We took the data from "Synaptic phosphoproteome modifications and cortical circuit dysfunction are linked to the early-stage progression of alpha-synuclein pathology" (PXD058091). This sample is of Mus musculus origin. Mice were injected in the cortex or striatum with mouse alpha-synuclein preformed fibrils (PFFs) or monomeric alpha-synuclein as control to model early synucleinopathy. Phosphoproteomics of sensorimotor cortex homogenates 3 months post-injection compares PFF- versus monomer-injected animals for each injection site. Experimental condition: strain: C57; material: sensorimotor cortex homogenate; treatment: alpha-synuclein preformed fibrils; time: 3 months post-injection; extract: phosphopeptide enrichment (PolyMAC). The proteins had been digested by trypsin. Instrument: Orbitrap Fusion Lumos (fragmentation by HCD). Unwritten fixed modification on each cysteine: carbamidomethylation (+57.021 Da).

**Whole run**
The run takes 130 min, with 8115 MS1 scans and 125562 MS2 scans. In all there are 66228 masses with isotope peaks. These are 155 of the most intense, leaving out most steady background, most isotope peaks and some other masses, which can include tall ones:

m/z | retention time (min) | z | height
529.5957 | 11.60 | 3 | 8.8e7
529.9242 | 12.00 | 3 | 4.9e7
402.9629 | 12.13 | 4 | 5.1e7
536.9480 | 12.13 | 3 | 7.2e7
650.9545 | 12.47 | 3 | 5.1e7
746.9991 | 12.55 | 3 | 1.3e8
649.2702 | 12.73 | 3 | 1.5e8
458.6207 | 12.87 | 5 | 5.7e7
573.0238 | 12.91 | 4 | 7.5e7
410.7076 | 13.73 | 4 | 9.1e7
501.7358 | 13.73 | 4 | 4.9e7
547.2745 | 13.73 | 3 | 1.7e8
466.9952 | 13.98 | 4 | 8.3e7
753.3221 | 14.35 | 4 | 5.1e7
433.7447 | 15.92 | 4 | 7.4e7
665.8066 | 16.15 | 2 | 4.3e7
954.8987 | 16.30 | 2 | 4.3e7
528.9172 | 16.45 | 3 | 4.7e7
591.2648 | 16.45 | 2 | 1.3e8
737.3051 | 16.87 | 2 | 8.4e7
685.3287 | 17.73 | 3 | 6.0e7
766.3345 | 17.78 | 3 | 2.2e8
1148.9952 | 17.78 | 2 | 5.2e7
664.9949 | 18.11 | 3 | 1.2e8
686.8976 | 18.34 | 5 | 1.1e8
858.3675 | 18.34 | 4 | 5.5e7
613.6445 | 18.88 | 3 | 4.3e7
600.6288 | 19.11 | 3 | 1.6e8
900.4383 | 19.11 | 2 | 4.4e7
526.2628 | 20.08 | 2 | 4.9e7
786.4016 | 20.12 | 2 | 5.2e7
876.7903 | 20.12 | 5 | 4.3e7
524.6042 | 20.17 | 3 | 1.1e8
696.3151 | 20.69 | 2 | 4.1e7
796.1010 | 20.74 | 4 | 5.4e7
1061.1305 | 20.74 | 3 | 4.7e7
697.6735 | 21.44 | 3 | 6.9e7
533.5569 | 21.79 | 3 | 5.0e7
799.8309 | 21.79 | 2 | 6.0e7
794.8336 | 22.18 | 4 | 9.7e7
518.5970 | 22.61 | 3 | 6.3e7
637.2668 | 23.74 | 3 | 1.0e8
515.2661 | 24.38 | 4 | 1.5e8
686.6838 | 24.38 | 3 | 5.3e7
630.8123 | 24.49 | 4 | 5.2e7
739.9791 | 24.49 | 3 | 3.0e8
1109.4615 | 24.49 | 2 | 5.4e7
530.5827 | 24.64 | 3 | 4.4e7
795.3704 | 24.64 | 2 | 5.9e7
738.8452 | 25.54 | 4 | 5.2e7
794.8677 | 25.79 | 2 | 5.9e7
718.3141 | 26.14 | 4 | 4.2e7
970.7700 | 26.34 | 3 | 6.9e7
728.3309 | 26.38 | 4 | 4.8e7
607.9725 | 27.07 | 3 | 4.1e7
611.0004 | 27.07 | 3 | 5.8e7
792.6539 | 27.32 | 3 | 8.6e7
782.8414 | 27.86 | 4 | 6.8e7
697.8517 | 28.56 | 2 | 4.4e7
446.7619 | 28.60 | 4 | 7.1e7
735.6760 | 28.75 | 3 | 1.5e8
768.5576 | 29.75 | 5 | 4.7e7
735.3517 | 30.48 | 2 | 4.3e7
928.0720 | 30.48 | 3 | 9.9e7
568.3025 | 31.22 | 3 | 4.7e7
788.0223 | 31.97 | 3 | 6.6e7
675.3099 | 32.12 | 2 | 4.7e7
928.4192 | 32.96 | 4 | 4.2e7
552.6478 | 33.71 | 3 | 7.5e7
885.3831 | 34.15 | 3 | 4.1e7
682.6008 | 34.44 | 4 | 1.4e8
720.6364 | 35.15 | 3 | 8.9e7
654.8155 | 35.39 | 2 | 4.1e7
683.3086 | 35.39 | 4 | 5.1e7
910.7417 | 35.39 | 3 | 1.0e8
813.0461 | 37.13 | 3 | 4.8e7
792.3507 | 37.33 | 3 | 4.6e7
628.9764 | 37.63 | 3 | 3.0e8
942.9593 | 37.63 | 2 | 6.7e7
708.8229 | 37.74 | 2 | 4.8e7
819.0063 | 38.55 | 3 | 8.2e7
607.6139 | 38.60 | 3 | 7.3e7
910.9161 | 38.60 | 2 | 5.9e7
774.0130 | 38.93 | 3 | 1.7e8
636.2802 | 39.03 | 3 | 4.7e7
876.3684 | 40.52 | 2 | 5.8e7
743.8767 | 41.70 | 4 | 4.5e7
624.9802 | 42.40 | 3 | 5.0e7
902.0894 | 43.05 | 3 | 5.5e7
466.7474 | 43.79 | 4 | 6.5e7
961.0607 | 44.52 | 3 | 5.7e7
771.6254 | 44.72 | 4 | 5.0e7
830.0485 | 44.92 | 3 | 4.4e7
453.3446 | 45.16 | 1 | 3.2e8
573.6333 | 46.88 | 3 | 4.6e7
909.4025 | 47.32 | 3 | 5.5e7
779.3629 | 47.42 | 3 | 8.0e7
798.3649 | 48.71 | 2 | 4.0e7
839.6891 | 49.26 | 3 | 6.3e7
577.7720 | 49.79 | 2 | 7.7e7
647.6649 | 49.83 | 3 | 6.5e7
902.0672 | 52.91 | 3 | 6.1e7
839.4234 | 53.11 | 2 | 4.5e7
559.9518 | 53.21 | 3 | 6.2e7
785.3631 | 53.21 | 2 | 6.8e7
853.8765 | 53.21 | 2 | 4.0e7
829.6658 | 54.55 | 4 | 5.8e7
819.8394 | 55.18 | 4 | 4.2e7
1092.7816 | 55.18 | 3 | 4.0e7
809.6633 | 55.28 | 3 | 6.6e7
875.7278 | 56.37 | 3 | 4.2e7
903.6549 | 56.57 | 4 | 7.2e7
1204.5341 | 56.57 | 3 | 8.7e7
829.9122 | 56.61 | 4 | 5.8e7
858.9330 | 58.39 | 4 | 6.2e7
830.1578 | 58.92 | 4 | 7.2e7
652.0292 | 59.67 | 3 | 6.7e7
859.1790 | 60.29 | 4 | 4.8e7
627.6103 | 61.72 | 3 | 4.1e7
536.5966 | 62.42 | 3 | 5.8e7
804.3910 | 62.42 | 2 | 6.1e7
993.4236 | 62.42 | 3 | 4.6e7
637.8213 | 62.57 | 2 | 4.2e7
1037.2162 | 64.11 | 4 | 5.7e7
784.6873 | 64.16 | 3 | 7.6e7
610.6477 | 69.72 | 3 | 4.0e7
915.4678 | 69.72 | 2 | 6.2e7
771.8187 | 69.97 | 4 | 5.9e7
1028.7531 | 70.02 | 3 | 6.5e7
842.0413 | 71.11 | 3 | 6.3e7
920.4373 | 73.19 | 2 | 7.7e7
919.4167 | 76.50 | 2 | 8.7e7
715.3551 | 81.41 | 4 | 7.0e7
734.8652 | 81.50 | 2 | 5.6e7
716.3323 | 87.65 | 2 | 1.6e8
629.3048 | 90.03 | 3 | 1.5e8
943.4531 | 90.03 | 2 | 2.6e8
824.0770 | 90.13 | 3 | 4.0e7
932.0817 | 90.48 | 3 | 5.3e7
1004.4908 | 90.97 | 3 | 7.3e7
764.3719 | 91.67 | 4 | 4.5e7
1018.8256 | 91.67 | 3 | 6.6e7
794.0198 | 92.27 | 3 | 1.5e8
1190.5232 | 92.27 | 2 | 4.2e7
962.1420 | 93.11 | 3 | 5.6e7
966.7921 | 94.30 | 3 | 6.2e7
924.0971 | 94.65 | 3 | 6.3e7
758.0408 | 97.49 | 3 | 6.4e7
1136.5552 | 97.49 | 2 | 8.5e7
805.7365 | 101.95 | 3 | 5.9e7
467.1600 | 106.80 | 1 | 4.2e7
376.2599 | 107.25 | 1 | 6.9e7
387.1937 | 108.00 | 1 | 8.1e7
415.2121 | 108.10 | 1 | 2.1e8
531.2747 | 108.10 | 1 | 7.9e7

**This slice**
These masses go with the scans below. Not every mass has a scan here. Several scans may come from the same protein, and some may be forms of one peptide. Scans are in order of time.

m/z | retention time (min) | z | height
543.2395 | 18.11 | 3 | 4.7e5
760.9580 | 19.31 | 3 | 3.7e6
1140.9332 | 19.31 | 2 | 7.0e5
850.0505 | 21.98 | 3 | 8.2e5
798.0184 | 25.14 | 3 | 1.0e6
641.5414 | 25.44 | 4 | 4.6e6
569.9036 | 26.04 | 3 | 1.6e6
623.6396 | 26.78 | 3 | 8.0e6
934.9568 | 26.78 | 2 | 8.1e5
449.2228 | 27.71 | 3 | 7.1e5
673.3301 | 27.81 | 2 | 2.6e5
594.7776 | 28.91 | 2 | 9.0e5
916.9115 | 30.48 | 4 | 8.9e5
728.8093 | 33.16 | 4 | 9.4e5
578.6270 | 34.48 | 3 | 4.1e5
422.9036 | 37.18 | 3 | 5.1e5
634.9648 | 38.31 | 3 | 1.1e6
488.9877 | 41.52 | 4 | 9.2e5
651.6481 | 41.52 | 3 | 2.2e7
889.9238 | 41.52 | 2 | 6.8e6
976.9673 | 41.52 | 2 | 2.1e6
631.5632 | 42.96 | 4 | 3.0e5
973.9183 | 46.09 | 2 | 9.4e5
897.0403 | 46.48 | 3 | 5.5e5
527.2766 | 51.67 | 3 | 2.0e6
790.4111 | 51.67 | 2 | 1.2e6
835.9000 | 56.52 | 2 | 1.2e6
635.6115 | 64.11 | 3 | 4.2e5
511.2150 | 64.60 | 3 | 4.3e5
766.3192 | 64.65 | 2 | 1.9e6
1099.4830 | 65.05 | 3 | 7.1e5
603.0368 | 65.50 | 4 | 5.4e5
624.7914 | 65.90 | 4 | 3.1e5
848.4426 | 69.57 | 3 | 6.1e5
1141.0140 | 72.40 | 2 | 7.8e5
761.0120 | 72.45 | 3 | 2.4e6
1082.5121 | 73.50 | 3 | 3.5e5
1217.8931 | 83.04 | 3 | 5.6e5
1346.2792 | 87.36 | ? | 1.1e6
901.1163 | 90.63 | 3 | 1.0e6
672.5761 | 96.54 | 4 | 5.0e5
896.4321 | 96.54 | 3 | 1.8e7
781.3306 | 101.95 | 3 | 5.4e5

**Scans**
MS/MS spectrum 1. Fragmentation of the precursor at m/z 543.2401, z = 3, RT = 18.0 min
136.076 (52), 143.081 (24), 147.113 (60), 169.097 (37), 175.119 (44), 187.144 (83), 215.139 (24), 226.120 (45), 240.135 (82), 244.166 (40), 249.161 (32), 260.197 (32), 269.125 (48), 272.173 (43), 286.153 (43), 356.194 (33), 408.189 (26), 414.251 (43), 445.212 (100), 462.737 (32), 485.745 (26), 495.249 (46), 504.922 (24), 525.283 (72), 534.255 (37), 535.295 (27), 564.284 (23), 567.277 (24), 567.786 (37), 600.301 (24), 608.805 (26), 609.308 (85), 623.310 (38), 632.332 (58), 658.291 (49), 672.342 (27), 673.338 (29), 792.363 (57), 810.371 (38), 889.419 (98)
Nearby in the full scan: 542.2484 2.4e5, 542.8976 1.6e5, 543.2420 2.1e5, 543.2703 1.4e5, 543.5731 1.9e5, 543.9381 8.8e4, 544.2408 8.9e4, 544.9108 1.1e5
Explained peaks: y1 147.113, y2 260.197, y5 632.332, y6 792.363, y7 889.419, y7++ 445.212, b3-H3PO4++ 143.081, b4-H3PO4 356.194
Peptide candidates:
- S[Phospho]KSAPTSPCDQELK | weak, 50%
- SKS[Phospho]APTSPCDQELK | very weak, 35%
- SKSAPTS[Phospho]PCDQELK | very weak, 10%

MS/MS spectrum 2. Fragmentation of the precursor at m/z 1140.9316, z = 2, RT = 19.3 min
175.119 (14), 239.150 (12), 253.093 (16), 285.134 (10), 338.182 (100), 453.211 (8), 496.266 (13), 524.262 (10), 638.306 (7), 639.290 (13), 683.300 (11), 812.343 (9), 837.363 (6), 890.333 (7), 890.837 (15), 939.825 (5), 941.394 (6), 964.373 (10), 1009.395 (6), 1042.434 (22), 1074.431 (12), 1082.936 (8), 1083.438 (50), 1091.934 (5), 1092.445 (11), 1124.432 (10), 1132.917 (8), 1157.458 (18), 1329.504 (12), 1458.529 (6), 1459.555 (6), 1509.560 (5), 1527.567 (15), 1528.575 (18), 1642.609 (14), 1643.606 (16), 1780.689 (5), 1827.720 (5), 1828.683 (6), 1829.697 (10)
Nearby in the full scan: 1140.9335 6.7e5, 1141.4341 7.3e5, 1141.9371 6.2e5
Explained peaks: y1 175.119, y2 338.182, y3 453.211, y5 683.300, y6 812.343, y7 941.394, y8 1042.434, y9 1157.458, y11 1329.504, y12 1458.529, b8 1009.395, b15 1828.683, y13-H3PO4 1527.567, y14-H3PO4 1642.609, y15-H3PO4++ 890.333, b2-H2O 239.150, b4-NH3 524.262, b5-H2O 638.306, b5-NH3 639.290, prec-H3PO4++ 1091.934, int(HD) 253.093, int(FH) 285.134, y15-H3PO4++ 13C 890.837, prec-H3PO4++ 13C 1092.445, y13-H3PO4 13C 1528.575, y14-H3PO4 13C 1643.606, b15 13C 1829.697
Peptide candidates:
- QKFHDS[Phospho]EGDDTEETEDYR | very strong, 99%

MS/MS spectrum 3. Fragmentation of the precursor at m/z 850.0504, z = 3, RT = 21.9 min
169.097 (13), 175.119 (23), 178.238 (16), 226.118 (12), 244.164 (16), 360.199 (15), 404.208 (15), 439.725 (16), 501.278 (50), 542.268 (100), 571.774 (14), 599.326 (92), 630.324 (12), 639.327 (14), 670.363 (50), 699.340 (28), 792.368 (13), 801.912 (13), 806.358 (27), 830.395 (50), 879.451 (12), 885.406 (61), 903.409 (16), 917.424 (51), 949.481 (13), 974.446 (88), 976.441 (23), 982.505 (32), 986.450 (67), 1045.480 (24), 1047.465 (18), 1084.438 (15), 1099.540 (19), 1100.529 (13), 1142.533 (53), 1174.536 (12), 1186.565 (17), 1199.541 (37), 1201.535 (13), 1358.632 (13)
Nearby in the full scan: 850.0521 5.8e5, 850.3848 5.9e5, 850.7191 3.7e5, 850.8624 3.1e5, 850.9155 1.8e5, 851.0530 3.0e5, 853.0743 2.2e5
Explained peaks: y1 175.119, y4 360.199, y7 599.326, y8 670.363, y9 830.395, y10 917.424, y11 974.446, y12 1045.480, y13 1142.533, y13++ 571.774, y14 1199.541, b11 1047.465, b6-H3PO4 542.268, b7-H3PO4 639.327, b9-H3PO4++ 404.208, b10-H3PO4++ 439.725, b11-H3PO4 949.481, int(PA) 169.097, int(GPA) 226.118
Peptide candidates:
- RSTAGS[Phospho]PPAAAGSGTGPAGSCAPAAGAGR | moderate, 80%
- RS[Phospho]TAGSPPAAAGSGTGPAGSCAPAAGAGR | very weak, 10%
- RST[Phospho]AGSPPAAAGSGTGPAGSCAPAAGAGR | very weak, 5%

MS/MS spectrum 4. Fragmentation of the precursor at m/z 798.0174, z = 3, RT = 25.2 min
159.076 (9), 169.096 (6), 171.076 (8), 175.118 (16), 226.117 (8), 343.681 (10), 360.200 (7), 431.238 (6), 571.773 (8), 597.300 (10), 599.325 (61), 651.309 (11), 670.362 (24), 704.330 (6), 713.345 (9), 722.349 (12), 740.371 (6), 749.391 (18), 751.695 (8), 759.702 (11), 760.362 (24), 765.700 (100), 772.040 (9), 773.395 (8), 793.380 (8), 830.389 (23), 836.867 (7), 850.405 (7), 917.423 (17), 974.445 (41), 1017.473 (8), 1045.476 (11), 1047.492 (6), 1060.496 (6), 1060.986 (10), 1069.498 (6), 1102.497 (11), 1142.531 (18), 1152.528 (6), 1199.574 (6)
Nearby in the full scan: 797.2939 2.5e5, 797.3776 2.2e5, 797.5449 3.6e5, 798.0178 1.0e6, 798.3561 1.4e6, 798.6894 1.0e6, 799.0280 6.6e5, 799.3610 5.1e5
Explained peaks: y1 175.118, y4 360.200, y5 431.238, y7 599.325, y8 670.362, y9 830.389, y10 917.423, y11 974.445, y12 1045.476, y13 1142.531, y13++ 571.773, y14 1199.574, y26++ 1102.497, b2-H2O 171.076, b8-H3PO4 651.309, b9-H3PO4 722.349, b10-H3PO4 793.380, b11-H3PO4 850.405, b15-H3PO4 1152.528, int(GT) 159.076, int(PA) 169.096, int(GPA) 226.117
Peptide candidates:
- STAGS[Phospho]PPAAAGSGTGPAGSCAPAAGAGR | moderate, 70%
- S[Phospho]TAGSPPAAAGSGTGPAGSCAPAAGAGR | very weak, 20%
- ST[Phospho]AGSPPAAAGSGTGPAGSCAPAAGAGR | very weak, 10%

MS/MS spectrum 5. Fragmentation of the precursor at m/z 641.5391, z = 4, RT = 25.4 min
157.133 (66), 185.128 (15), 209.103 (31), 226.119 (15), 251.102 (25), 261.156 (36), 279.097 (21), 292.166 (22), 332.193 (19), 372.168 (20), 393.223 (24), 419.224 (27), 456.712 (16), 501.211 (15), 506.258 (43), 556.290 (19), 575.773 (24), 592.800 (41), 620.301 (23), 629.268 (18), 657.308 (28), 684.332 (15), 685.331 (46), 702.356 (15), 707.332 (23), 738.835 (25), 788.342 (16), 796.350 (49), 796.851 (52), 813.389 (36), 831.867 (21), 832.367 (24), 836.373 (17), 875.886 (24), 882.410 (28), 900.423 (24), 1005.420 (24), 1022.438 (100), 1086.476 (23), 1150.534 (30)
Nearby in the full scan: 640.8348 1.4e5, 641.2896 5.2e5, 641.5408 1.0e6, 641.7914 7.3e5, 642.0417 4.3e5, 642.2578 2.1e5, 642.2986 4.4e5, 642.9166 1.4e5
Explained peaks: y2 261.156, y3 332.193, y4 419.224, y5 506.258, y6 620.301, y7 707.332, y8 836.373, y10 1022.438, y11 1150.534, y11++ 575.773, y12++ 657.308, y13++ 738.835, y14++ 796.350, y15++ 831.867, b2 185.128, b4 393.223, b5 556.290, b6 685.331, b7 813.389, b8 900.423, b10 1086.476, y10-NH3 1005.420, b8-H2O 882.410, a2 157.133, int(AH) 209.103, int(DY-CO) 251.102, int(DY) 279.097, int(YK) 292.166, int(AHY) 372.168, int(AHYE) 501.211, y14++ 13C 796.851, y15++ 13C 832.367
Peptide candidates:
- AIAHYEQSADYYKGEESNSSANK picked at isotope +1 | strong, 90%

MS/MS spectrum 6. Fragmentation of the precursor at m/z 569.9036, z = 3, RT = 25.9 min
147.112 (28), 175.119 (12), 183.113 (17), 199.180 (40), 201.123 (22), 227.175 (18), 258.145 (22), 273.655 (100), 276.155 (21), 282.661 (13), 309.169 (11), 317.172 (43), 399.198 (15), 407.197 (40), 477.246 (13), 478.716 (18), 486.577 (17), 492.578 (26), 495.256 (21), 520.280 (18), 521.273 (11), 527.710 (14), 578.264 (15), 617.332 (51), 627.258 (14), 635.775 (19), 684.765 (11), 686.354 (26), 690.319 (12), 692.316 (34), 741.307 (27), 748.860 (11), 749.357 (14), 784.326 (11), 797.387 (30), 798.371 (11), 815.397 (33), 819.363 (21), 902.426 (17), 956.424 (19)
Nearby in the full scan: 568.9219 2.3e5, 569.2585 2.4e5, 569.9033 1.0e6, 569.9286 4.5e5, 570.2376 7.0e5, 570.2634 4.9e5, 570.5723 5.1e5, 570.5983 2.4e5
Explained peaks: y1 147.112, y2 276.155, y3 407.197, y4 520.280, y5 617.332, y5++ 309.169, y6 784.326, y2-H2O 258.145, y6-H3PO4 686.354, y7-H3PO4 815.397, y8-H3PO4 902.426, y11-H3PO4++ 627.258, a2 201.123
Peptide candidates:
- EVKSS[Phospho]PSES[Phospho]PLMEK | moderate, 75%
- EVKS[Phospho]SPSES[Phospho]PLMEK | very weak, 20%

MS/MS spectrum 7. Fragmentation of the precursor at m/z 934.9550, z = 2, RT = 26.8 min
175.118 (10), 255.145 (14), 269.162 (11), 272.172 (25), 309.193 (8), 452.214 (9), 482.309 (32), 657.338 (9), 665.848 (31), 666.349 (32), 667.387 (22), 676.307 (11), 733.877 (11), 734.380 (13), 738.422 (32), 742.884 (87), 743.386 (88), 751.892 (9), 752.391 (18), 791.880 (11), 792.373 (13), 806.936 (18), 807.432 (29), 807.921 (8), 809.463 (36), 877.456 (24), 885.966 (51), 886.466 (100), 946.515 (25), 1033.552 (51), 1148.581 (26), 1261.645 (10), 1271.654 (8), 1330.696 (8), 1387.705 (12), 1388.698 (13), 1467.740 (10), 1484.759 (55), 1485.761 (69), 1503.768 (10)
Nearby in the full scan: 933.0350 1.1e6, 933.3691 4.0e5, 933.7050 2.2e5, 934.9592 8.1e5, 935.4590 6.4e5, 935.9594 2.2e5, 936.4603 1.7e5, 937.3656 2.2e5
Explained peaks: y1 175.118, y2 272.172, y4 482.309, y6 667.387, y7 738.422, y8 809.463, y9 946.515, y10 1033.552, y11 1148.581, y12 1261.645, y15++ 791.880, y2-NH3 255.145, y13-H3PO4 1330.696, y13-H3PO4++ 665.848, y14-H3PO4 1387.705, y15-H3PO4 1484.759, y15-H3PO4++ 742.884, y16-H3PO4++ 806.936, b3-H2O 269.162, prec-H3PO4++ 885.966, y13-H3PO4++ 13C 666.349, y15-H3PO4++ 13C 743.386, y16-H3PO4++ 13C 807.432, prec-H3PO4++ 13C 886.466, y14-H3PO4 13C 1388.698, y15-H3PO4 13C 1485.761
Peptide candidates:
- GTKPGS[Phospho]LDSHAAGQPLPR | very strong, 99%

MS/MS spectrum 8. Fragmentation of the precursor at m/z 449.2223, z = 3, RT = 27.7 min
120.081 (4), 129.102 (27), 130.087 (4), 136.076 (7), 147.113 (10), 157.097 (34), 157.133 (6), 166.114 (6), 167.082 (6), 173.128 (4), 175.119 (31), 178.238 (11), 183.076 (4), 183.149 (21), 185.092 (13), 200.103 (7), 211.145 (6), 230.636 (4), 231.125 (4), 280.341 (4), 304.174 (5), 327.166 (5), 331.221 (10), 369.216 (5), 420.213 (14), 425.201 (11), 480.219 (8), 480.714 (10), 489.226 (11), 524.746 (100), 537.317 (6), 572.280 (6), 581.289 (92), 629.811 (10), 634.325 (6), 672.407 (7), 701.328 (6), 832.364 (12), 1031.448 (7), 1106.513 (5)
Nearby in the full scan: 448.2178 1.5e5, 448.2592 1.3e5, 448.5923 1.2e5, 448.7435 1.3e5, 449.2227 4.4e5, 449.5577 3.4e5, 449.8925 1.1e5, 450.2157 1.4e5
Explained peaks: y1 175.119, y2 331.221, y2++ 166.114, y3++ 230.636, y6++ 425.201, y7++ 489.226, y8++ 524.746, y9++ 581.289, y10++ 629.811, y10+++ 420.213, b2 185.092, b4 369.216, y4-NH3 572.280, y5-NH3 701.328, y6-NH3 832.364, y7-H2O++ 480.219, y7-NH3++ 480.714, y8-NH3 1031.448, b2-H2O 167.082, a2 157.097, int(PL-CO) 183.149, int(AQ) 200.103, int(PL) 211.145
Peptide candidates:
- SPLAQMEEERR | very strong, 99%

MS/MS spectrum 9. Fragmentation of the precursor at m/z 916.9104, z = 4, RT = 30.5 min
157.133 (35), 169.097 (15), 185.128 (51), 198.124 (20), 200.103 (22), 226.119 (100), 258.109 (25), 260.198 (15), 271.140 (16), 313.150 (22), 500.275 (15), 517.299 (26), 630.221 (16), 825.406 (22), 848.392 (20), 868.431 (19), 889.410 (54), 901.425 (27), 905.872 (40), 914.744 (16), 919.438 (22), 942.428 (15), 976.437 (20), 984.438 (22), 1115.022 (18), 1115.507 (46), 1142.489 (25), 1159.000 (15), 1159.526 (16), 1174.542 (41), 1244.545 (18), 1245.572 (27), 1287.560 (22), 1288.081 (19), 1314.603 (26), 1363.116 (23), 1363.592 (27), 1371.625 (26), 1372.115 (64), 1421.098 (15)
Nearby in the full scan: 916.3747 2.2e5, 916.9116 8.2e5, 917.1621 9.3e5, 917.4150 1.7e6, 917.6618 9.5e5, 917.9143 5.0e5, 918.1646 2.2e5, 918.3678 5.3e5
Explained peaks: y2 260.198, y4 517.299, y7 889.410, y8 976.437, y10 1174.542, y11 1245.572, b2 185.128, b9 825.406, y4-NH3 500.275, y12-H3PO4 1314.603, y20-H3PO4++ 1115.022, y24-H3PO4++ 1287.560, y26-H3PO4++ 1371.625, a2 157.133, int(AAG) 200.103, int(GAE) 258.109, int(AAGA) 271.140, int(SPQ) 313.150, int(PCDQE) 630.221, y26-H3PO4++ 13C 1372.115
Peptide candidates:
- LAAGAESPQPASGNSPSEDDRSKS[Phospho]APTSPCDQELK | weak, 40%
- LAAGAESPQPASGNS[Phospho]PSEDDRSKSAPTSPCDQELK | very weak, 20%
- LAAGAESPQPASGNSPS[Phospho]EDDRSKSAPTSPCDQELK | very weak, 15%
- LAAGAESPQPASGNSPSEDDRS[Phospho]KSAPTSPCDQELK | very weak, 10%

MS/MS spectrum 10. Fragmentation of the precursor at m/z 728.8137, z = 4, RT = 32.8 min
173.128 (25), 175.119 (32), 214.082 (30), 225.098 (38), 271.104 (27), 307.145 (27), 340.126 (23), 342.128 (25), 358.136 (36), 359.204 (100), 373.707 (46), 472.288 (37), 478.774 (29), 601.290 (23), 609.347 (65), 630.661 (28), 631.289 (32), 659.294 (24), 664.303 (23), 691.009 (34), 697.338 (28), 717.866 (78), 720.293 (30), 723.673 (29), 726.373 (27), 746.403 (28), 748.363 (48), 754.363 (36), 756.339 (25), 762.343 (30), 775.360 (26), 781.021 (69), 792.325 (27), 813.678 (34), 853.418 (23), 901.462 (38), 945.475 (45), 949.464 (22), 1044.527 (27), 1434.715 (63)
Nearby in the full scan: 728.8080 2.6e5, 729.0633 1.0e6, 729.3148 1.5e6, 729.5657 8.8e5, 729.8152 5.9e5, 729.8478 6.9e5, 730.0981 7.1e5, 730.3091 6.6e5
Explained peaks: y1 175.119, y3 359.204, y4 472.288, y5 609.347, y6 746.403, y6++ 373.707, y8++ 478.774, y13++ 775.360, y19+++ 756.339, y13-H3PO4++ 726.373, b3-H2O 214.082, b4-H2O 271.104, b5-H2O 358.136
Peptide candidates:
- SGSGSVGNGSSRYS[Phospho]PSQNS[Phospho]PIHHIPSR | very weak, 20%
- S[Phospho]GSGSVGNGSSRYSPSQNS[Phospho]PIHHIPSR | very weak, 15%
- SGS[Phospho]GSVGNGSSRYSPSQNS[Phospho]PIHHIPSR | very weak, 15%
- SGSGSVGNGSSRYS[Phospho]PS[Phospho]QNSPIHHIPSR | very weak, 5%

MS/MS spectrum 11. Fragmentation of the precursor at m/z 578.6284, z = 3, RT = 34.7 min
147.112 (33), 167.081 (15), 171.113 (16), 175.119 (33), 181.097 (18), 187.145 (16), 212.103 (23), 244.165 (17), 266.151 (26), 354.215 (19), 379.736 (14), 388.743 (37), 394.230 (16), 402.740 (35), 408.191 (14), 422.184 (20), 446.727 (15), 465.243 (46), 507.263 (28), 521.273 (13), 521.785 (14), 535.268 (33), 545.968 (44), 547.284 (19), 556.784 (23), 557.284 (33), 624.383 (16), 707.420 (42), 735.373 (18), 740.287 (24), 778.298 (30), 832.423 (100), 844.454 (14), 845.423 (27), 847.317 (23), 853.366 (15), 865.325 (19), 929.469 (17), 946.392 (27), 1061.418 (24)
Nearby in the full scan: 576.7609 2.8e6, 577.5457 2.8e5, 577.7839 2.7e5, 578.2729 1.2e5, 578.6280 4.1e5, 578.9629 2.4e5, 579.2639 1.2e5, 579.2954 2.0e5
Explained peaks: y1 147.112, y3 408.191, y4 507.263, y6 735.373, y7 832.423, y8 929.469, y8++ 465.243, b5 624.383, b6-H3PO4 707.420, b6-H3PO4++ 354.215, b7-H3PO4++ 402.740, prec-H3PO4+++ 545.968
Peptide candidates:
- KRPLET[Phospho]PPEVVCTK | very strong, 99%

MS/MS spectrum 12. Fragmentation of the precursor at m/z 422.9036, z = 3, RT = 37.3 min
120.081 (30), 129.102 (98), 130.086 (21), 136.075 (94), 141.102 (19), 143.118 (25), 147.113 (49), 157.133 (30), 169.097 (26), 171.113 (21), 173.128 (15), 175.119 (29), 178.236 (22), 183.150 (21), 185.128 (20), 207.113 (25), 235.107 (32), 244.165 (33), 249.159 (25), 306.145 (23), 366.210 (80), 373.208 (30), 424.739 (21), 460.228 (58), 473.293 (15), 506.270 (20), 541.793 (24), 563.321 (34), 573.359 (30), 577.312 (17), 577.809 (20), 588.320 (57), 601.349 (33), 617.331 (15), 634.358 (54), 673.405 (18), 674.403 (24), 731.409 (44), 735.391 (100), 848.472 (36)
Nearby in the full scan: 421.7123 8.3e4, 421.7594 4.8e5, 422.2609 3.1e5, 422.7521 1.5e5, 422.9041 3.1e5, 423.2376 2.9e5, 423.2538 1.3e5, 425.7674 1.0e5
Explained peaks: y1 175.119, y4 460.228, y5 588.320, y6 735.391, y7 848.472, y7++ 424.739, y8++ 506.270, y9++ 541.793, y10++ 577.312, b2 185.128, a2 157.133, int(AAY) 306.145, Imm-F 120.081, Imm-Y 136.075, y10++ 13C 577.809
Peptide candidates:
- IAAYLFKGNNR | very strong, 99%

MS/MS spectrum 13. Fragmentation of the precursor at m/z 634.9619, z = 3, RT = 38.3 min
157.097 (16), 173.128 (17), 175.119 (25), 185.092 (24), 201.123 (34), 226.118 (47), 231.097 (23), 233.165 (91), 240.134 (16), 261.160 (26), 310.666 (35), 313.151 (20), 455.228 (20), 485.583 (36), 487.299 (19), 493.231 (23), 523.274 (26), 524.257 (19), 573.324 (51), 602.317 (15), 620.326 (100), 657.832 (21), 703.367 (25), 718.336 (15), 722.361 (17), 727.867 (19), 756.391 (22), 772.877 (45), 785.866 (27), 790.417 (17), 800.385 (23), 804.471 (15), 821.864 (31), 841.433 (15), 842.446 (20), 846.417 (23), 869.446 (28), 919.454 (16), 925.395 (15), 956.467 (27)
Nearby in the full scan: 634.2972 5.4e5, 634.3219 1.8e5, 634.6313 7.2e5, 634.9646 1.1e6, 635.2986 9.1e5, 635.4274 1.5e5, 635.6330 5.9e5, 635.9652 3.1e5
Explained peaks: y5 573.324, y8 925.395, y14++ 821.864, b2 261.160, y7-H3PO4 756.391, y9-H3PO4 956.467, y12-H3PO4++ 657.832, y13-H3PO4++ 722.361, y14-H3PO4++ 772.877, y15-H3PO4++ 846.417, a2 233.165
Peptide candidates:
- LFTETEKEANS[Phospho]PESLK | very strong, 99%

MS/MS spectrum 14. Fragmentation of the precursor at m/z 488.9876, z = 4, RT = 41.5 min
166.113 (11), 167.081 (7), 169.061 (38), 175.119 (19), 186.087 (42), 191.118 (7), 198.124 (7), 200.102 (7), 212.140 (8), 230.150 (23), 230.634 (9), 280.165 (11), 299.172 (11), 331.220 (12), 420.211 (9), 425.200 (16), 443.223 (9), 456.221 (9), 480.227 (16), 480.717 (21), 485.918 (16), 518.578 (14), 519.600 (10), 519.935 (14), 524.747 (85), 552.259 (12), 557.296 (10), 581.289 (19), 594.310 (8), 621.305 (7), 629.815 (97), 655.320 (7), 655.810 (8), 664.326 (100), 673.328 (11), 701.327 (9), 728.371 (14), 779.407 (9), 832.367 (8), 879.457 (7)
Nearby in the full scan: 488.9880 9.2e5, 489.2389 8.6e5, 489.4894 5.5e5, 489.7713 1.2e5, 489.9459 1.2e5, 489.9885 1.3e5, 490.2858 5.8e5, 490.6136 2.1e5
Against scan 8, this peptide measures about 607.28 Da heavier. The peaks in common include that scan's y2, y2++, y3++, y6++, y8++, y9++, y10++ and y10+++.
Explained peaks: y1 175.119, y2 331.220, y2++ 166.113, y3++ 230.634, y6++ 425.200, y8++ 524.747, y9++ 581.289, y10++ 629.815, y10+++ 420.211, y12+++ 518.578, y13+++ 552.259, b2 186.087, b3 299.172, y5-NH3 701.327, y6-NH3 832.367, y7-NH3++ 480.717, y10-NH3++ 621.305, y11-H3PO4++ 664.326, y12-H3PO4++ 728.371, b2-NH3 169.061, b9-NH3++ 480.227, int(AQ) 200.102, int(TK-H2O) 212.140, int(TK) 230.150
Peptide candidates:
- GQLTKS[Phospho]PLAQMEEERR | very strong, 99%

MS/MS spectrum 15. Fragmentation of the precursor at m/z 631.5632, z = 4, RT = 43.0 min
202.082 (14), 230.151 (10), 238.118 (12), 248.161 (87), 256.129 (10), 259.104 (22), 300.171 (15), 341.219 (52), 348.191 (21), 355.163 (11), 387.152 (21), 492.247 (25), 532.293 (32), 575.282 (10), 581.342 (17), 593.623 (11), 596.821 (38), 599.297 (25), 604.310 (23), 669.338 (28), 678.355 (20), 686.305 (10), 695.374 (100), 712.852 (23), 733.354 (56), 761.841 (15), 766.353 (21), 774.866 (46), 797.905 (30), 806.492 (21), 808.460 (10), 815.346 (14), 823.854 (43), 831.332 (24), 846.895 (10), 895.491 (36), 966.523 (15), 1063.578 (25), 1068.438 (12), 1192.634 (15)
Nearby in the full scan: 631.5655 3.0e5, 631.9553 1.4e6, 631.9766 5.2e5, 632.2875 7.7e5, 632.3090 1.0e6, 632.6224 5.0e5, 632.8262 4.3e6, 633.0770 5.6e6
Explained peaks: y5 581.342, y7 806.492, y11 1192.634, y11++ 596.821, y12++ 678.355, b6-H2O 686.305
Peptide candidates:
- VRS[Phospho]PPSYSTLYPSSDPKPSHLK | very weak, 35%
- VRSPPSY[Phospho]STLYPSSDPKPSHLK | very weak, 10%
- VRSPPSYS[Phospho]TLYPSSDPKPSHLK | very weak, 5%
- VRSPPS[Phospho]YSTLYPSSDPKPSHLK | very weak, 5%

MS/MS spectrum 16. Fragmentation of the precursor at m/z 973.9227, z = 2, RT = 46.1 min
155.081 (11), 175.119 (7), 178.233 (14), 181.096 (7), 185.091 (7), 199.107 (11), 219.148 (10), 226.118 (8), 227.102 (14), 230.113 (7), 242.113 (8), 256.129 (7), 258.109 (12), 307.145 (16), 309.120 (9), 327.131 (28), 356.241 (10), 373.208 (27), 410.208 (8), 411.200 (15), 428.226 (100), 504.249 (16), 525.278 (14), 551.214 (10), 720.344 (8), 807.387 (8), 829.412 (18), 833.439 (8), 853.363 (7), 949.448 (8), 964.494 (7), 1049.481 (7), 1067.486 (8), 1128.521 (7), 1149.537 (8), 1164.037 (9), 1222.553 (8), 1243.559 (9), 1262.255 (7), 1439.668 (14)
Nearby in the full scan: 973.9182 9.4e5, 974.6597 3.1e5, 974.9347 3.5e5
Explained peaks: y3 373.208, y4 504.249, y7 829.412, b2 155.081, b3 242.113, b5 410.208, y10-H3PO4 1128.521, y11-H3PO4 1243.559, y13-H3PO4 1439.668, y13-H3PO4++ 720.344, int(SPA) 256.129
Peptide candidates:
- GPSPAPVDTES[Phospho]PVEMPEK | moderate, 75%
- GPSPAPVDT[Phospho]ESPVEMPEK | very weak, 15%

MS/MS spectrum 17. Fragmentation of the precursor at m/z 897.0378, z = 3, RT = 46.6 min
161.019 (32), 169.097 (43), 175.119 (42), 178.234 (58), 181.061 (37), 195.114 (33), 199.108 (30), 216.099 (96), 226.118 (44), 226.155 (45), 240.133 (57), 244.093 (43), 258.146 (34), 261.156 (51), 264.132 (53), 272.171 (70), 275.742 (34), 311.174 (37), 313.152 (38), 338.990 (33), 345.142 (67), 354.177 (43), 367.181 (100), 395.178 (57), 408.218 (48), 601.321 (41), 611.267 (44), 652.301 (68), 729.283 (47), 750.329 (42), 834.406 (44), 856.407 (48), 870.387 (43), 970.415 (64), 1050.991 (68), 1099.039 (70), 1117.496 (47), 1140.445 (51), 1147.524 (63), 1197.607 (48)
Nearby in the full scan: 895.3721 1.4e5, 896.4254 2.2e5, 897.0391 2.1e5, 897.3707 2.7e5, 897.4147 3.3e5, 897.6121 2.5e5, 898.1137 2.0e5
Explained peaks: nothing assigned
Peptide candidates: not identified

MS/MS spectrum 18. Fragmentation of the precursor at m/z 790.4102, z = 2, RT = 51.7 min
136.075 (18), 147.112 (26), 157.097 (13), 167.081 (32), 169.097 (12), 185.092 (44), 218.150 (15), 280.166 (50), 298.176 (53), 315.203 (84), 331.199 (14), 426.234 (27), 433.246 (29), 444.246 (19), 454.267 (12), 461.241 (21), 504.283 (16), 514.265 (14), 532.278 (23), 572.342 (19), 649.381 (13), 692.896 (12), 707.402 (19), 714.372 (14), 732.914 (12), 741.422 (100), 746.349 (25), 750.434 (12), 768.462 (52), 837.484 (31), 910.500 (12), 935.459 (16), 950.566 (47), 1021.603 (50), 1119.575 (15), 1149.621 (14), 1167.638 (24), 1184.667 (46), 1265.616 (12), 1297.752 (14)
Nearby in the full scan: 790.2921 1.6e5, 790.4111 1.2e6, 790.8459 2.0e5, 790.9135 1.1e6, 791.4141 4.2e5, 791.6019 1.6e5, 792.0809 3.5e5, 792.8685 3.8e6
Explained peaks: y1 147.112, y2 218.150, y3 315.203, y4 444.246, y5 572.342, y7 768.462, y8 935.459, y10 1119.575, b2 185.092, b3 298.176, b4 461.241, b5 532.278, b11 1265.616, y4-H2O 426.234, y8-H3PO4 837.484, y9-H3PO4 950.566, y10-H3PO4 1021.603, y11-H3PO4 1184.667, y12-H3PO4 1297.752, y12-H3PO4++ 649.381, y13-H3PO4++ 692.896, b2-H2O 167.081, b3-H2O 280.166, b5-H2O 514.265, b9-H3PO4 910.500, b11-H3PO4 1167.638, a2 157.097, a4 433.246, a5 504.283, prec-H3PO4++ 741.422, int(PA) 169.097, int(PVKE) 454.267, Imm-Y 136.075
Peptide candidates:
- PSLYALS[Phospho]PVKEPAK | very strong, 99%

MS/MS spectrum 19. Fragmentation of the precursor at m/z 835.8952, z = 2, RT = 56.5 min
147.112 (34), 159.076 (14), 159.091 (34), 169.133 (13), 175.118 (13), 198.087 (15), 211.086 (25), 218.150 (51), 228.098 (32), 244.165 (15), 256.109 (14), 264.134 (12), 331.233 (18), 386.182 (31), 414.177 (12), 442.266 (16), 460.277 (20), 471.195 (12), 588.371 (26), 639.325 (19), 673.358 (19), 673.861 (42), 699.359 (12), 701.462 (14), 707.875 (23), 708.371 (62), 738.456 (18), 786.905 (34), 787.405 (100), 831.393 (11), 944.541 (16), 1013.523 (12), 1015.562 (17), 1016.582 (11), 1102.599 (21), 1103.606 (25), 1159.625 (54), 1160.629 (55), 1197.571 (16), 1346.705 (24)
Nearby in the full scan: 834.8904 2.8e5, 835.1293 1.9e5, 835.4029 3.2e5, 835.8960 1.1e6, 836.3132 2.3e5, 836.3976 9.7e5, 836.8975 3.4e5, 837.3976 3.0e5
Explained peaks: y1 147.112, y2 218.150, y3 331.233, y4 460.277, y5 588.371, y8 944.541, y10 1102.599, y11 1159.625, y12++ 673.358, b2 159.076, y4-H2O 442.266, y13-H3PO4++ 707.875, b3-H3PO4 228.098, b4-H3PO4 414.177, b5-H3PO4 471.195, prec-H3PO4++ 786.905, Imm-W 159.091, y10 13C 1103.606, y11 13C 1160.629
Peptide candidates:
- SAS[Phospho]WGSADQLKEIAK | very strong, 98%

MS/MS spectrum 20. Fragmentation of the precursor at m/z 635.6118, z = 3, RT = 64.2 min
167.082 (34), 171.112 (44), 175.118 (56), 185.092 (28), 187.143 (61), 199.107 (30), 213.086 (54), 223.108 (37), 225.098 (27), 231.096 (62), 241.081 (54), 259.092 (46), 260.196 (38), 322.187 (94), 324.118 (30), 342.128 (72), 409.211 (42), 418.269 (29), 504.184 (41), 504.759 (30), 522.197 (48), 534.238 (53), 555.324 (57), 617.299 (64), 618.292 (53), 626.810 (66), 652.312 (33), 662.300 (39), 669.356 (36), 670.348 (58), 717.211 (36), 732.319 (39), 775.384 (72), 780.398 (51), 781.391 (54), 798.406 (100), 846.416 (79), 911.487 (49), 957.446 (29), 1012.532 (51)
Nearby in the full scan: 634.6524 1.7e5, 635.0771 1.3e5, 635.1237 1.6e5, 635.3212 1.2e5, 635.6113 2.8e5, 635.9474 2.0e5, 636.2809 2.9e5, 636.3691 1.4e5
Explained peaks: y4 534.238, y5 662.300, y6 775.384, y7 846.416, y11++ 652.312, b6 717.211, y8-NH3 957.446, b7-H3PO4 732.319
Peptide candidates:
- S[Phospho]YSSPDITQALQEEEK | very weak, 35%
- SY[Phospho]SSPDITQALQEEEK | very weak, 25%
- SYSS[Phospho]PDITQALQEEEK | very weak, 20%
- SYS[Phospho]SPDITQALQEEEK | very weak, 5%

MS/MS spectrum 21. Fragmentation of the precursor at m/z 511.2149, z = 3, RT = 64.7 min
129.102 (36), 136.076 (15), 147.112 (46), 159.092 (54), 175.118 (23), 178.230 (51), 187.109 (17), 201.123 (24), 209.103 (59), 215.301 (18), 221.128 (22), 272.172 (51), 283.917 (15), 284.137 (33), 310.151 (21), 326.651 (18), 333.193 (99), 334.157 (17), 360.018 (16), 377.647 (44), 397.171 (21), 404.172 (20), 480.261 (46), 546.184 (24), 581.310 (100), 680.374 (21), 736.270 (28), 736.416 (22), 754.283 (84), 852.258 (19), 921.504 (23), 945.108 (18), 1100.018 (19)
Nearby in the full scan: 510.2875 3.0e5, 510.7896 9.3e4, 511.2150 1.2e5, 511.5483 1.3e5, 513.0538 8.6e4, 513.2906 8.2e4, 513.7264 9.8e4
Explained peaks: y1 147.112, y2 333.193, y3 480.261, y4 581.310, y5 680.374, b2 209.103, b3 310.151, b7 852.258, y1-H2O 129.102, b7-H3PO4 754.283, b7-H3PO4++ 377.647, int(VT) 201.123, int(FW) 334.157, Imm-W 159.092
Peptide candidates:
- AHTMT[Phospho]DDVTFWK | strong, 95%

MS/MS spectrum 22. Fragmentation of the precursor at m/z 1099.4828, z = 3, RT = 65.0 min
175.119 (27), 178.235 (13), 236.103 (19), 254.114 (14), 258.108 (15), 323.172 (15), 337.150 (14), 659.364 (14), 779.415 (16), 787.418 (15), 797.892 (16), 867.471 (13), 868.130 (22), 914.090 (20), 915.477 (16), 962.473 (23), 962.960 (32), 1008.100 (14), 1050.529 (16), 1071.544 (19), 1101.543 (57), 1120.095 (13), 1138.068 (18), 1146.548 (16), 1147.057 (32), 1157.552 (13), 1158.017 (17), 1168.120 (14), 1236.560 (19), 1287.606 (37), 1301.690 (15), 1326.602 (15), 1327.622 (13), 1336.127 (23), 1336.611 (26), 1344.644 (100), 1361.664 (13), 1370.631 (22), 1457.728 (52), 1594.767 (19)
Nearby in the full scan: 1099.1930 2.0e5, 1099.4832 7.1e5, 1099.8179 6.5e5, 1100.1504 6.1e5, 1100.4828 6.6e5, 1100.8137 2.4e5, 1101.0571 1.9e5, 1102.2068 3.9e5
Explained peaks: y1 175.119, y5 659.364, y6 787.418, y7 915.477, y9 1101.543, y10 1287.606, y11 1344.644, y12 1457.728, y13 1594.767, y13++ 797.892, y17++ 962.473, y21++ 1157.552, y23++ 1236.560, y11-NH3 1327.622, y25-H2O++ 1326.602, b3-H2O 258.108
Peptide candidates:
- SSTPSS[Phospho]PTGTSSTDSGGQHLGWGEQQGQWLR | very weak, 35%
- SST[Phospho]PSSPTGTSSTDSGGQHLGWGEQQGQWLR | very weak, 15%
- SS[Phospho]TPSSPTGTSSTDSGGQHLGWGEQQGQWLR | very weak, 10%
- SSTPS[Phospho]SPTGTSSTDSGGQHLGWGEQQGQWLR | very weak, 5%

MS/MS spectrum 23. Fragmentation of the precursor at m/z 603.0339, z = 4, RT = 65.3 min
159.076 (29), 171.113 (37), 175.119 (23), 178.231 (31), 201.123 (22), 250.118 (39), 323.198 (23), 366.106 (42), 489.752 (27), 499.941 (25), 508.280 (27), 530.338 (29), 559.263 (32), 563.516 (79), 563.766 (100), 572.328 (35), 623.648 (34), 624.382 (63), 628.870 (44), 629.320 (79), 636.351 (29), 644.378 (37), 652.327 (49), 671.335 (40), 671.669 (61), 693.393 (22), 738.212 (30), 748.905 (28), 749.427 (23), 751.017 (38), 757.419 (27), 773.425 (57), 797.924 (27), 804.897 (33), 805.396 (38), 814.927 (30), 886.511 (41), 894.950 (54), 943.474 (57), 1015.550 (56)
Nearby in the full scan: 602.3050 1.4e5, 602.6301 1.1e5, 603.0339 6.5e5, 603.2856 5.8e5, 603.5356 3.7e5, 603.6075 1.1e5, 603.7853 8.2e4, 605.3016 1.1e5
Explained peaks: y4 530.338, y5 644.378, y6 773.425, y7 886.511, y8 1015.550, y8++ 508.280, y9++ 572.328, y10++ 628.870, y11++ 693.393, y12++ 757.419, y13++ 814.927, y14++ 894.950, y15++ 943.474, y15+++ 629.320, y18+++ 751.017, y18++++ 563.516, b2 159.076, y12-NH3++ 748.905, int(PTS[Phospho]) 366.106, int(PTS[Phospho]PCD) 738.212, y18++++ 13C 563.766
Peptide candidates:
- SAPTS[Phospho]PCDQELKELENNIRK | strong, 85%
- SAPT[Phospho]SPCDQELKELENNIRK | very weak, 10%

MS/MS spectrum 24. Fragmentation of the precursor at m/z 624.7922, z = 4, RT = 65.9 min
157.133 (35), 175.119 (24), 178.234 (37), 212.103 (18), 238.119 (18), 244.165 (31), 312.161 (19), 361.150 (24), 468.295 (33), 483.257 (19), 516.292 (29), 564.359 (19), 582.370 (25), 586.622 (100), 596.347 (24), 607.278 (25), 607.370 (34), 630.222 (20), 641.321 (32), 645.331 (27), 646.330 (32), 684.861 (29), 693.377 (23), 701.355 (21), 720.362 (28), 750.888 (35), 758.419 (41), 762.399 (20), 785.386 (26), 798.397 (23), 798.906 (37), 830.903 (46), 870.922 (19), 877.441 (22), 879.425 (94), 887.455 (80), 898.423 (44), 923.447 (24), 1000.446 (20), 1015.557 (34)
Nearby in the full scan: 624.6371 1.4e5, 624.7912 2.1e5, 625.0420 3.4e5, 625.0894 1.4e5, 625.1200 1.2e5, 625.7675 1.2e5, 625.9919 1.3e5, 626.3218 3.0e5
Explained peaks: y1 175.119, y4 516.292, y5 645.331, y6 758.419, y7 887.455, y8 1015.557, y11++ 693.377, y12++ 750.888, y13++ 830.903, y14++ 879.425, y14+++ 586.622, y11-NH3++ 684.861, y14-NH3++ 870.922, b7-H3PO4 641.321, b7-H2O++ 361.150, int(PCDQE) 630.222
Peptide candidates:
- SKS[Phospho]APTSPCDQELKELENNIR | very weak, 35%
- S[Phospho]KSAPTSPCDQELKELENNIR | very weak, 30%
- SKSAPTS[Phospho]PCDQELKELENNIR | very weak, 25%
- SKSAPT[Phospho]SPCDQELKELENNIR | very weak, 5%

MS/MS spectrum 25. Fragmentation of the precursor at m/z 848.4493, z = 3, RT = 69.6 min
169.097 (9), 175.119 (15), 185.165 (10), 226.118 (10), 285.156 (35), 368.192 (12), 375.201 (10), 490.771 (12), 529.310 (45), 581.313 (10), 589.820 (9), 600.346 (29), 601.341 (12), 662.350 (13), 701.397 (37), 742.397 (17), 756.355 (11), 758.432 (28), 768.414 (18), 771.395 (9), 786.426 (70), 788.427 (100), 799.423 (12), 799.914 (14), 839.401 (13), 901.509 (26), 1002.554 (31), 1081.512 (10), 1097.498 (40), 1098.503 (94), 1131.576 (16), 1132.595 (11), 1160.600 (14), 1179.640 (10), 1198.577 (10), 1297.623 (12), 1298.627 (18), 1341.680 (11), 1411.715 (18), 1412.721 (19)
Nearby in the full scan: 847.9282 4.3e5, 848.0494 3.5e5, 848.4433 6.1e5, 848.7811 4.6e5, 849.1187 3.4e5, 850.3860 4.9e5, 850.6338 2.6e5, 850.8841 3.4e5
Explained peaks: y1 175.119, y5 529.310, y6 600.346, y7 701.397, y8 788.427, y9 901.509, y10 1002.554, b7 786.426, b9++ 490.771, b11++ 589.820, b12 1341.680, b13 1412.721, b14++ 771.395, b7-H2O 768.414, b11-NH3++ 581.313, b12-H2O++ 662.350, b22-H2O++ 1132.595, a7 758.432, int(AP) 169.097, int(LGN) 285.156
Peptide candidates:
- RPLGNFTPPPTYAETLSTAPVASR | very strong, 99%

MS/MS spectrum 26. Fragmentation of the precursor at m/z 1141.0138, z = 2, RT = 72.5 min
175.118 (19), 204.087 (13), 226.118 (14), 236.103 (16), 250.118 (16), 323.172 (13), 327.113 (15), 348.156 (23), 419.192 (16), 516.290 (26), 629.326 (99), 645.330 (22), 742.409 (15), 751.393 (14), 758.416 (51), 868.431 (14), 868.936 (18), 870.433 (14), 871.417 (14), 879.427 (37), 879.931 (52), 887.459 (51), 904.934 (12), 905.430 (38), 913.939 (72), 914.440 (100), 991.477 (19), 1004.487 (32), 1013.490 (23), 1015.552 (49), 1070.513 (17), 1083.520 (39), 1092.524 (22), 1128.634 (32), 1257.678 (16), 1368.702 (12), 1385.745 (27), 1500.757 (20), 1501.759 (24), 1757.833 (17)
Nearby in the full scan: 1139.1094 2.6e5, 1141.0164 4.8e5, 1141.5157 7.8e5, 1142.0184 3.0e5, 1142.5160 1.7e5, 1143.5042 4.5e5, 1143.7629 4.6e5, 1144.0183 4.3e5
Relative to scan 23, this peptide measures about 128.09 Da lighter. Moved by the same mass, divided by the ion's charge: that scan's y5 to 516.290 (y4 here), y6 to 645.330 (y5 here), y7 to 758.416 (y6 here), y8 to 887.459 (y7 here), y15++ to 879.427 (y14++ here).
Explained peaks: y1 175.118, y4 516.290, y5 645.330, y6 758.416, y7 887.459, y8 1015.552, y9 1128.634, y10 1257.678, y11 1385.745, y12 1500.757, y14 1757.833, y14++ 879.427, y7-NH3 870.433, y11-NH3 1368.702, y15-H3PO4++ 913.939, y14++ 13C 879.931, y15-H3PO4++ 13C 914.440, y12 13C 1501.759
Peptide candidates:
- SAPTS[Phospho]PCDQELKELENNIR | strong, 95%

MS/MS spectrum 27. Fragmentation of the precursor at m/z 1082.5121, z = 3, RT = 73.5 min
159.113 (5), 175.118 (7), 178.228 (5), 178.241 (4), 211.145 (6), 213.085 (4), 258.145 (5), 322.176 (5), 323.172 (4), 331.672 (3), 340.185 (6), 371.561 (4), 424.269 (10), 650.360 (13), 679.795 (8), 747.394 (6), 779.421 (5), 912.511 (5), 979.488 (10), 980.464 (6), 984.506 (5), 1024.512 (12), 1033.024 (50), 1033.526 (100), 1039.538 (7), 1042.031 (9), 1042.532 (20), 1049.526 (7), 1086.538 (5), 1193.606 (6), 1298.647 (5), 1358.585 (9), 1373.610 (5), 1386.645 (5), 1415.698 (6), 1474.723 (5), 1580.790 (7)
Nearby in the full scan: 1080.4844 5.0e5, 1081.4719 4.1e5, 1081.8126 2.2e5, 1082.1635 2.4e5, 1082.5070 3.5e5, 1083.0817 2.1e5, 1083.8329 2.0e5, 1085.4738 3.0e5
Explained peaks: nothing assigned
Peptide candidates: no confident match

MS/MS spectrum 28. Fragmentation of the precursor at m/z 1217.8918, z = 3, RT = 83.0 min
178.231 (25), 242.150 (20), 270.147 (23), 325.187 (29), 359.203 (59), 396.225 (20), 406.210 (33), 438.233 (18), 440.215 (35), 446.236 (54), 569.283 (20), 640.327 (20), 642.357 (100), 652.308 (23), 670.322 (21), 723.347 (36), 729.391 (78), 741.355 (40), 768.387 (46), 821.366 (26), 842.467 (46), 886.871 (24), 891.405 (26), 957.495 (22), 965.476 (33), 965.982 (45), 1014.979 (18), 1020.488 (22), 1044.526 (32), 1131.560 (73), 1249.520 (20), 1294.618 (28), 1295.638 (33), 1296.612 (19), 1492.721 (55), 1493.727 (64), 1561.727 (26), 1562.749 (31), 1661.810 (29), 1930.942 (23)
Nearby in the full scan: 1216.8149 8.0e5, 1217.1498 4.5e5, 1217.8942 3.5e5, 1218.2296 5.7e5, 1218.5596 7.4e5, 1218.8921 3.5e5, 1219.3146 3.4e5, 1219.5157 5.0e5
Explained peaks: y3 359.203, y4 446.236, y6 642.357, y7 729.391, y8 842.467, y9 957.495, y10 1044.526, y11 1131.560, y12 1294.618, y14 1492.721, y15-H3PO4 1561.727, y15-H2O++ 821.366, y19-H3PO4++ 965.476, int(LQ) 242.150, int(PVQ) 325.187, int(APVQ) 396.225, int(PVQD) 440.215, int(PVQDSL) 640.327, y19-H3PO4++ 13C 965.982, y14 13C 1493.727
Peptide candidates:
- SS[Phospho]PGLYTAPVQDSLQPTAVS[Phospho]PTYSSDISPVSPSR | weak, 45%
- SSPGLYT[Phospho]APVQDSLQPTAVS[Phospho]PTYSSDISPVSPSR | very weak, 25%
- S[Phospho]SPGLYTAPVQDSLQPTAVS[Phospho]PTYSSDISPVSPSR | very weak, 10%

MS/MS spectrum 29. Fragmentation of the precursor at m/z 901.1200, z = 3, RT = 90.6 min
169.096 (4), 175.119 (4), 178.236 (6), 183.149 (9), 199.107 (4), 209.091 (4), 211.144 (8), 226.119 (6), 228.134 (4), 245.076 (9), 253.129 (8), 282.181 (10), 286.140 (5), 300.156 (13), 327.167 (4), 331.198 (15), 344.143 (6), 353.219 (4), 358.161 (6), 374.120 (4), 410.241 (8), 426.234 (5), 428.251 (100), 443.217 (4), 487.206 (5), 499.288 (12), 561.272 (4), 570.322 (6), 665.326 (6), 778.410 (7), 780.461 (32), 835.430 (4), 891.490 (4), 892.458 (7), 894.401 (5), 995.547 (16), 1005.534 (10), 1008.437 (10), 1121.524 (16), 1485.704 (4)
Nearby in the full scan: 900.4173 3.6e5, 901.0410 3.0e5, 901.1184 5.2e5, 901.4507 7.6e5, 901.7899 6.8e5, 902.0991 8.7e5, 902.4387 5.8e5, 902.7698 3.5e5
Explained peaks: y3 331.198, y4 428.251, y5 499.288, y6 570.322, y8 780.461, y10 995.547, b8 894.401, b9 1008.437, b10 1121.524, y4-H2O 410.241, y9-NH3 891.490, b4-H3PO4 327.167, b5-H3PO4 426.234, int(AP) 169.096, int(PL-CO) 183.149, int(PL) 211.144, int(QP) 226.119, int(LN) 228.134, int(ED) 245.076, int(PLA) 282.181, int(DEV) 344.143, int(PLAA) 353.219, int(IED) 358.161, int(EDE) 374.120, int(IEDE) 487.206
Peptide candidates:
- VASS[Phospho]VEQLNIIEDEVSQPLAAPPSK | weak, 50%
- VAS[Phospho]SVEQLNIIEDEVSQPLAAPPSK | weak, 40%

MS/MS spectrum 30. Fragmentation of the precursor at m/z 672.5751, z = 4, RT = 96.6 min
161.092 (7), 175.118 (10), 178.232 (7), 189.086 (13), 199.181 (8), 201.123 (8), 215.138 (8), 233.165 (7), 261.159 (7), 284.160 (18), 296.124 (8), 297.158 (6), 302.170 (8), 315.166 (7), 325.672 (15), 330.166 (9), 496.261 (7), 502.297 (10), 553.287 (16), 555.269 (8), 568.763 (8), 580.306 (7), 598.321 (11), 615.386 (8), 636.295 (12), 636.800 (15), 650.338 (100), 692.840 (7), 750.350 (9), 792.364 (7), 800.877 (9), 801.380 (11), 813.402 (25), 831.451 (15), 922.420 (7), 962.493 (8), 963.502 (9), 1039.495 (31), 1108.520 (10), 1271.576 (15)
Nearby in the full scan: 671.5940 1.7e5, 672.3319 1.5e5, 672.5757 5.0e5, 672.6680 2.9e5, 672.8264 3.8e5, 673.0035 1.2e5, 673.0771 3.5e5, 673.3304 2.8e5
Explained peaks: y1 175.118, y4 496.261, y5 553.287, y6 650.338, y6++ 325.672, y7 813.402, y9 1039.495, b2 189.086, b3 302.170, y10-H3PO4 1108.520, y11-H3PO4 1271.576, y11-H3PO4++ 636.295, y12-H3PO4++ 692.840, y13-H3PO4++ 750.350, y14-H3PO4++ 800.877, b3-H2O 284.160, b6-H2O 598.321, a2 161.092, int(SL) 201.123, int(TL) 215.138, int(LF-CO) 233.165, int(LF) 261.159, int(INS-H2O) 297.158, int(INS) 315.166, int(LTD) 330.166, y11-H3PO4++ 13C 636.800, y14-H3PO4++ 13C 801.380
Peptide candidates:
- STLINSLFLTDLYS[Phospho]PEYPGPSHR | very strong, 99%
Probable second peptide in the scan: FTLSCTETLMSELGNIAK [z=3] - y5 502.297, y6 615.386, y8 831.451, y9 962.493

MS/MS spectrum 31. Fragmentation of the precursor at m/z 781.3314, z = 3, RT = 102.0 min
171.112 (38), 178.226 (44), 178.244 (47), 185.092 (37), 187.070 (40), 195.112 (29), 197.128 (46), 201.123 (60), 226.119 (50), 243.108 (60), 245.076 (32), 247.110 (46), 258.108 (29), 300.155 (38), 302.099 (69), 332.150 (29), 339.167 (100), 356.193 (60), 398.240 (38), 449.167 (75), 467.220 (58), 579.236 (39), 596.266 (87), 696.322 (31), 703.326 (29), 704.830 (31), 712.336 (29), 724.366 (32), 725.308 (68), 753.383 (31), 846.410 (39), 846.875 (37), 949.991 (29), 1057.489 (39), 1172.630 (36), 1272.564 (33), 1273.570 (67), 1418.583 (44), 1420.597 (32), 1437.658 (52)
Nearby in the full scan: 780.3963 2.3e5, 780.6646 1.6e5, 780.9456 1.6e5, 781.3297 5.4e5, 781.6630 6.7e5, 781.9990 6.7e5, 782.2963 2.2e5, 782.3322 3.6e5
Explained peaks: y2 247.110, b3 339.167, b4 467.220, b5 596.266, b6 725.308, b9 1057.489, b5-NH3 579.236, b11-H3PO4 1273.570, a2 197.128, int(GED) 302.099, int(INQ) 356.193, int(FGED) 449.167
Peptide candidates:
- [Gln->pyro-Glu]-QINQEEFKGFS[Phospho]YFGEDLMP | moderate, 75%
- [Gln->pyro-Glu]-QINQEEFKGFSY[Phospho]FGEDLMP | very weak, 15%

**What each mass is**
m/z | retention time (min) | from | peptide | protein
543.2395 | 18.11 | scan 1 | S[Phospho]KSAPTSPCDQELK (site uncertain) | Prkce
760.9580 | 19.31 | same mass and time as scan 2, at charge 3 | QKFHDS[Phospho]EGDDTEETEDYR | Bclaf1
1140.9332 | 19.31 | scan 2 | QKFHDS[Phospho]EGDDTEETEDYR | Bclaf1
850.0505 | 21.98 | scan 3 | RSTAGS[Phospho]PPAAAGSGTGPAGSCAPAAGAGR (site uncertain) | Glcci1
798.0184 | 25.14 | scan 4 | STAGS[Phospho]PPAAAGSGTGPAGSCAPAAGAGR (site uncertain) | Glcci1
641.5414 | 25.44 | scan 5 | AIAHYEQSADYYKGEESNSSANK picked at isotope +1 | Napb (or a close relative)
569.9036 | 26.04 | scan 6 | EVKSS[Phospho]PSES[Phospho]PLMEK (site uncertain) | Slc20a1
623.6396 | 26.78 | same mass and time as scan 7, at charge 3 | GTKPGS[Phospho]LDSHAAGQPLPR | Plch2
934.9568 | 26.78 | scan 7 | GTKPGS[Phospho]LDSHAAGQPLPR | Plch2
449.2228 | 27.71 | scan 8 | SPLAQMEEERR | Septin7
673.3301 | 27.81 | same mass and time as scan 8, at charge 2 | SPLAQMEEERR | Septin7
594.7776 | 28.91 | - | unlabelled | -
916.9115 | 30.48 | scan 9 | LAAGAESPQPASGNSPSEDDRSKS[Phospho]APTSPCDQELK (site uncertain) | Prkce
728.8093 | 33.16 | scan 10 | SGSGSVGNGSSRYS[Phospho]PSQNS[Phospho]PIHHIPSR (only a guess) | Bclaf1, if the peptide is right
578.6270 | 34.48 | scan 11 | KRPLET[Phospho]PPEVVCTK | Nova2
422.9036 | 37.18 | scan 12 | IAAYLFKGNNR | Cltc
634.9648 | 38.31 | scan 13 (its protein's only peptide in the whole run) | LFTETEKEANS[Phospho]PESLK | Syt4 (rests on one peptide)
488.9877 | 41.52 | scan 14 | GQLTKS[Phospho]PLAQMEEERR | Septin7
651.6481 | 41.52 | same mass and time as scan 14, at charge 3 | GQLTKS[Phospho]PLAQMEEERR | Septin7
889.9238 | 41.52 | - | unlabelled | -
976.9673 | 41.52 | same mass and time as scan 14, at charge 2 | GQLTKS[Phospho]PLAQMEEERR | Septin7
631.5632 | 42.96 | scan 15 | VRS[Phospho]PPSYSTLYPSSDPKPSHLK (only a guess) | Synpo, if the peptide is right
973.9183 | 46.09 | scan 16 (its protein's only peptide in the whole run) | GPSPAPVDTES[Phospho]PVEMPEK (site uncertain) | Telo2 (rests on one peptide)
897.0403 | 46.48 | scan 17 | unlabelled | -
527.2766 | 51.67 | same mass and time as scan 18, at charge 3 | PSLYALS[Phospho]PVKEPAK | Synpo
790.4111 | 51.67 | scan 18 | PSLYALS[Phospho]PVKEPAK | Synpo
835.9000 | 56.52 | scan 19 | SAS[Phospho]WGSADQLKEIAK | Glcci1
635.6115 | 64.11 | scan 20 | S[Phospho]YSSPDITQALQEEEK (site uncertain) | Usp8
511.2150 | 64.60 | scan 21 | AHTMT[Phospho]DDVTFWK | Cltc
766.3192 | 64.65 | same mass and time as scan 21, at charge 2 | AHTMT[Phospho]DDVTFWK | Cltc
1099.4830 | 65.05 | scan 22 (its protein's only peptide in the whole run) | SSTPSS[Phospho]PTGTSSTDSGGQHLGWGEQQGQWLR (only a guess) | Phka2, if the peptide is right (rests on one peptide)
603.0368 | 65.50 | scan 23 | SAPTS[Phospho]PCDQELKELENNIRK (site uncertain) | Prkce
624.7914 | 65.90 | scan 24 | SKS[Phospho]APTSPCDQELKELENNIR (site uncertain) | Prkce
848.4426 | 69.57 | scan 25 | RPLGNFTPPPTYAETLSTAPVASR | Synpo
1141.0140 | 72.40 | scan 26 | SAPTS[Phospho]PCDQELKELENNIR | Prkce
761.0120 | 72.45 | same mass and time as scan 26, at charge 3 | SAPTS[Phospho]PCDQELKELENNIR | Prkce
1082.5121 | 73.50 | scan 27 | unlabelled | -
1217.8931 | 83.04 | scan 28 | SS[Phospho]PGLYTAPVQDSLQPTAVS[Phospho]PTYSSDISPVSPSR (only a guess) | Synpo, if the peptide is right
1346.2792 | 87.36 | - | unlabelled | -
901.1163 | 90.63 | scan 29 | VASS[Phospho]VEQLNIIEDEVSQPLAAPPSK (site uncertain) | Pitpnm2
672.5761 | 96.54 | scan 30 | STLINSLFLTDLYS[Phospho]PEYPGPSHR | Septin7
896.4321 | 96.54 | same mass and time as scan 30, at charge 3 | STLINSLFLTDLYS[Phospho]PEYPGPSHR | Septin7
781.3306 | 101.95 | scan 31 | [Gln->pyro-Glu]-QINQEEFKGFS[Phospho]YFGEDLMP (site uncertain) | Prkce

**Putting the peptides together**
- Scans 1, 9, 23, 24, 26 and 31: 6 peptides of Protein kinase C epsilon type (Prkce, P16054). These scans cover residues 323-365 and 719-737 of its 737 residues.
- Scans 3, 4 and 19: 3 peptides of Glucocorticoid-induced transcript 1 protein (Glcci1, Q8K3I9). These scans cover residues 21-49 and 212-226 of its 537 residues.
- Scans 8, 14 and 30: 3 peptides of Septin-7 (Septin7, O55131). These scans cover residues 63-85 and 328-343 of its 436 residues.
- Scans 12 and 21: 2 peptides of Clathrin heavy chain 1 (Cltc, Q68FD5). These scans cover residues 101-112 and 1510-1520 of its 1675 residues.
- Scans 18 and 25: 2 peptides of Synaptopodin (Synpo, Q8CC35). These scans cover residues 541-564 and 799-812 of its 929 residues. Scans 15 and 28 may belong here too.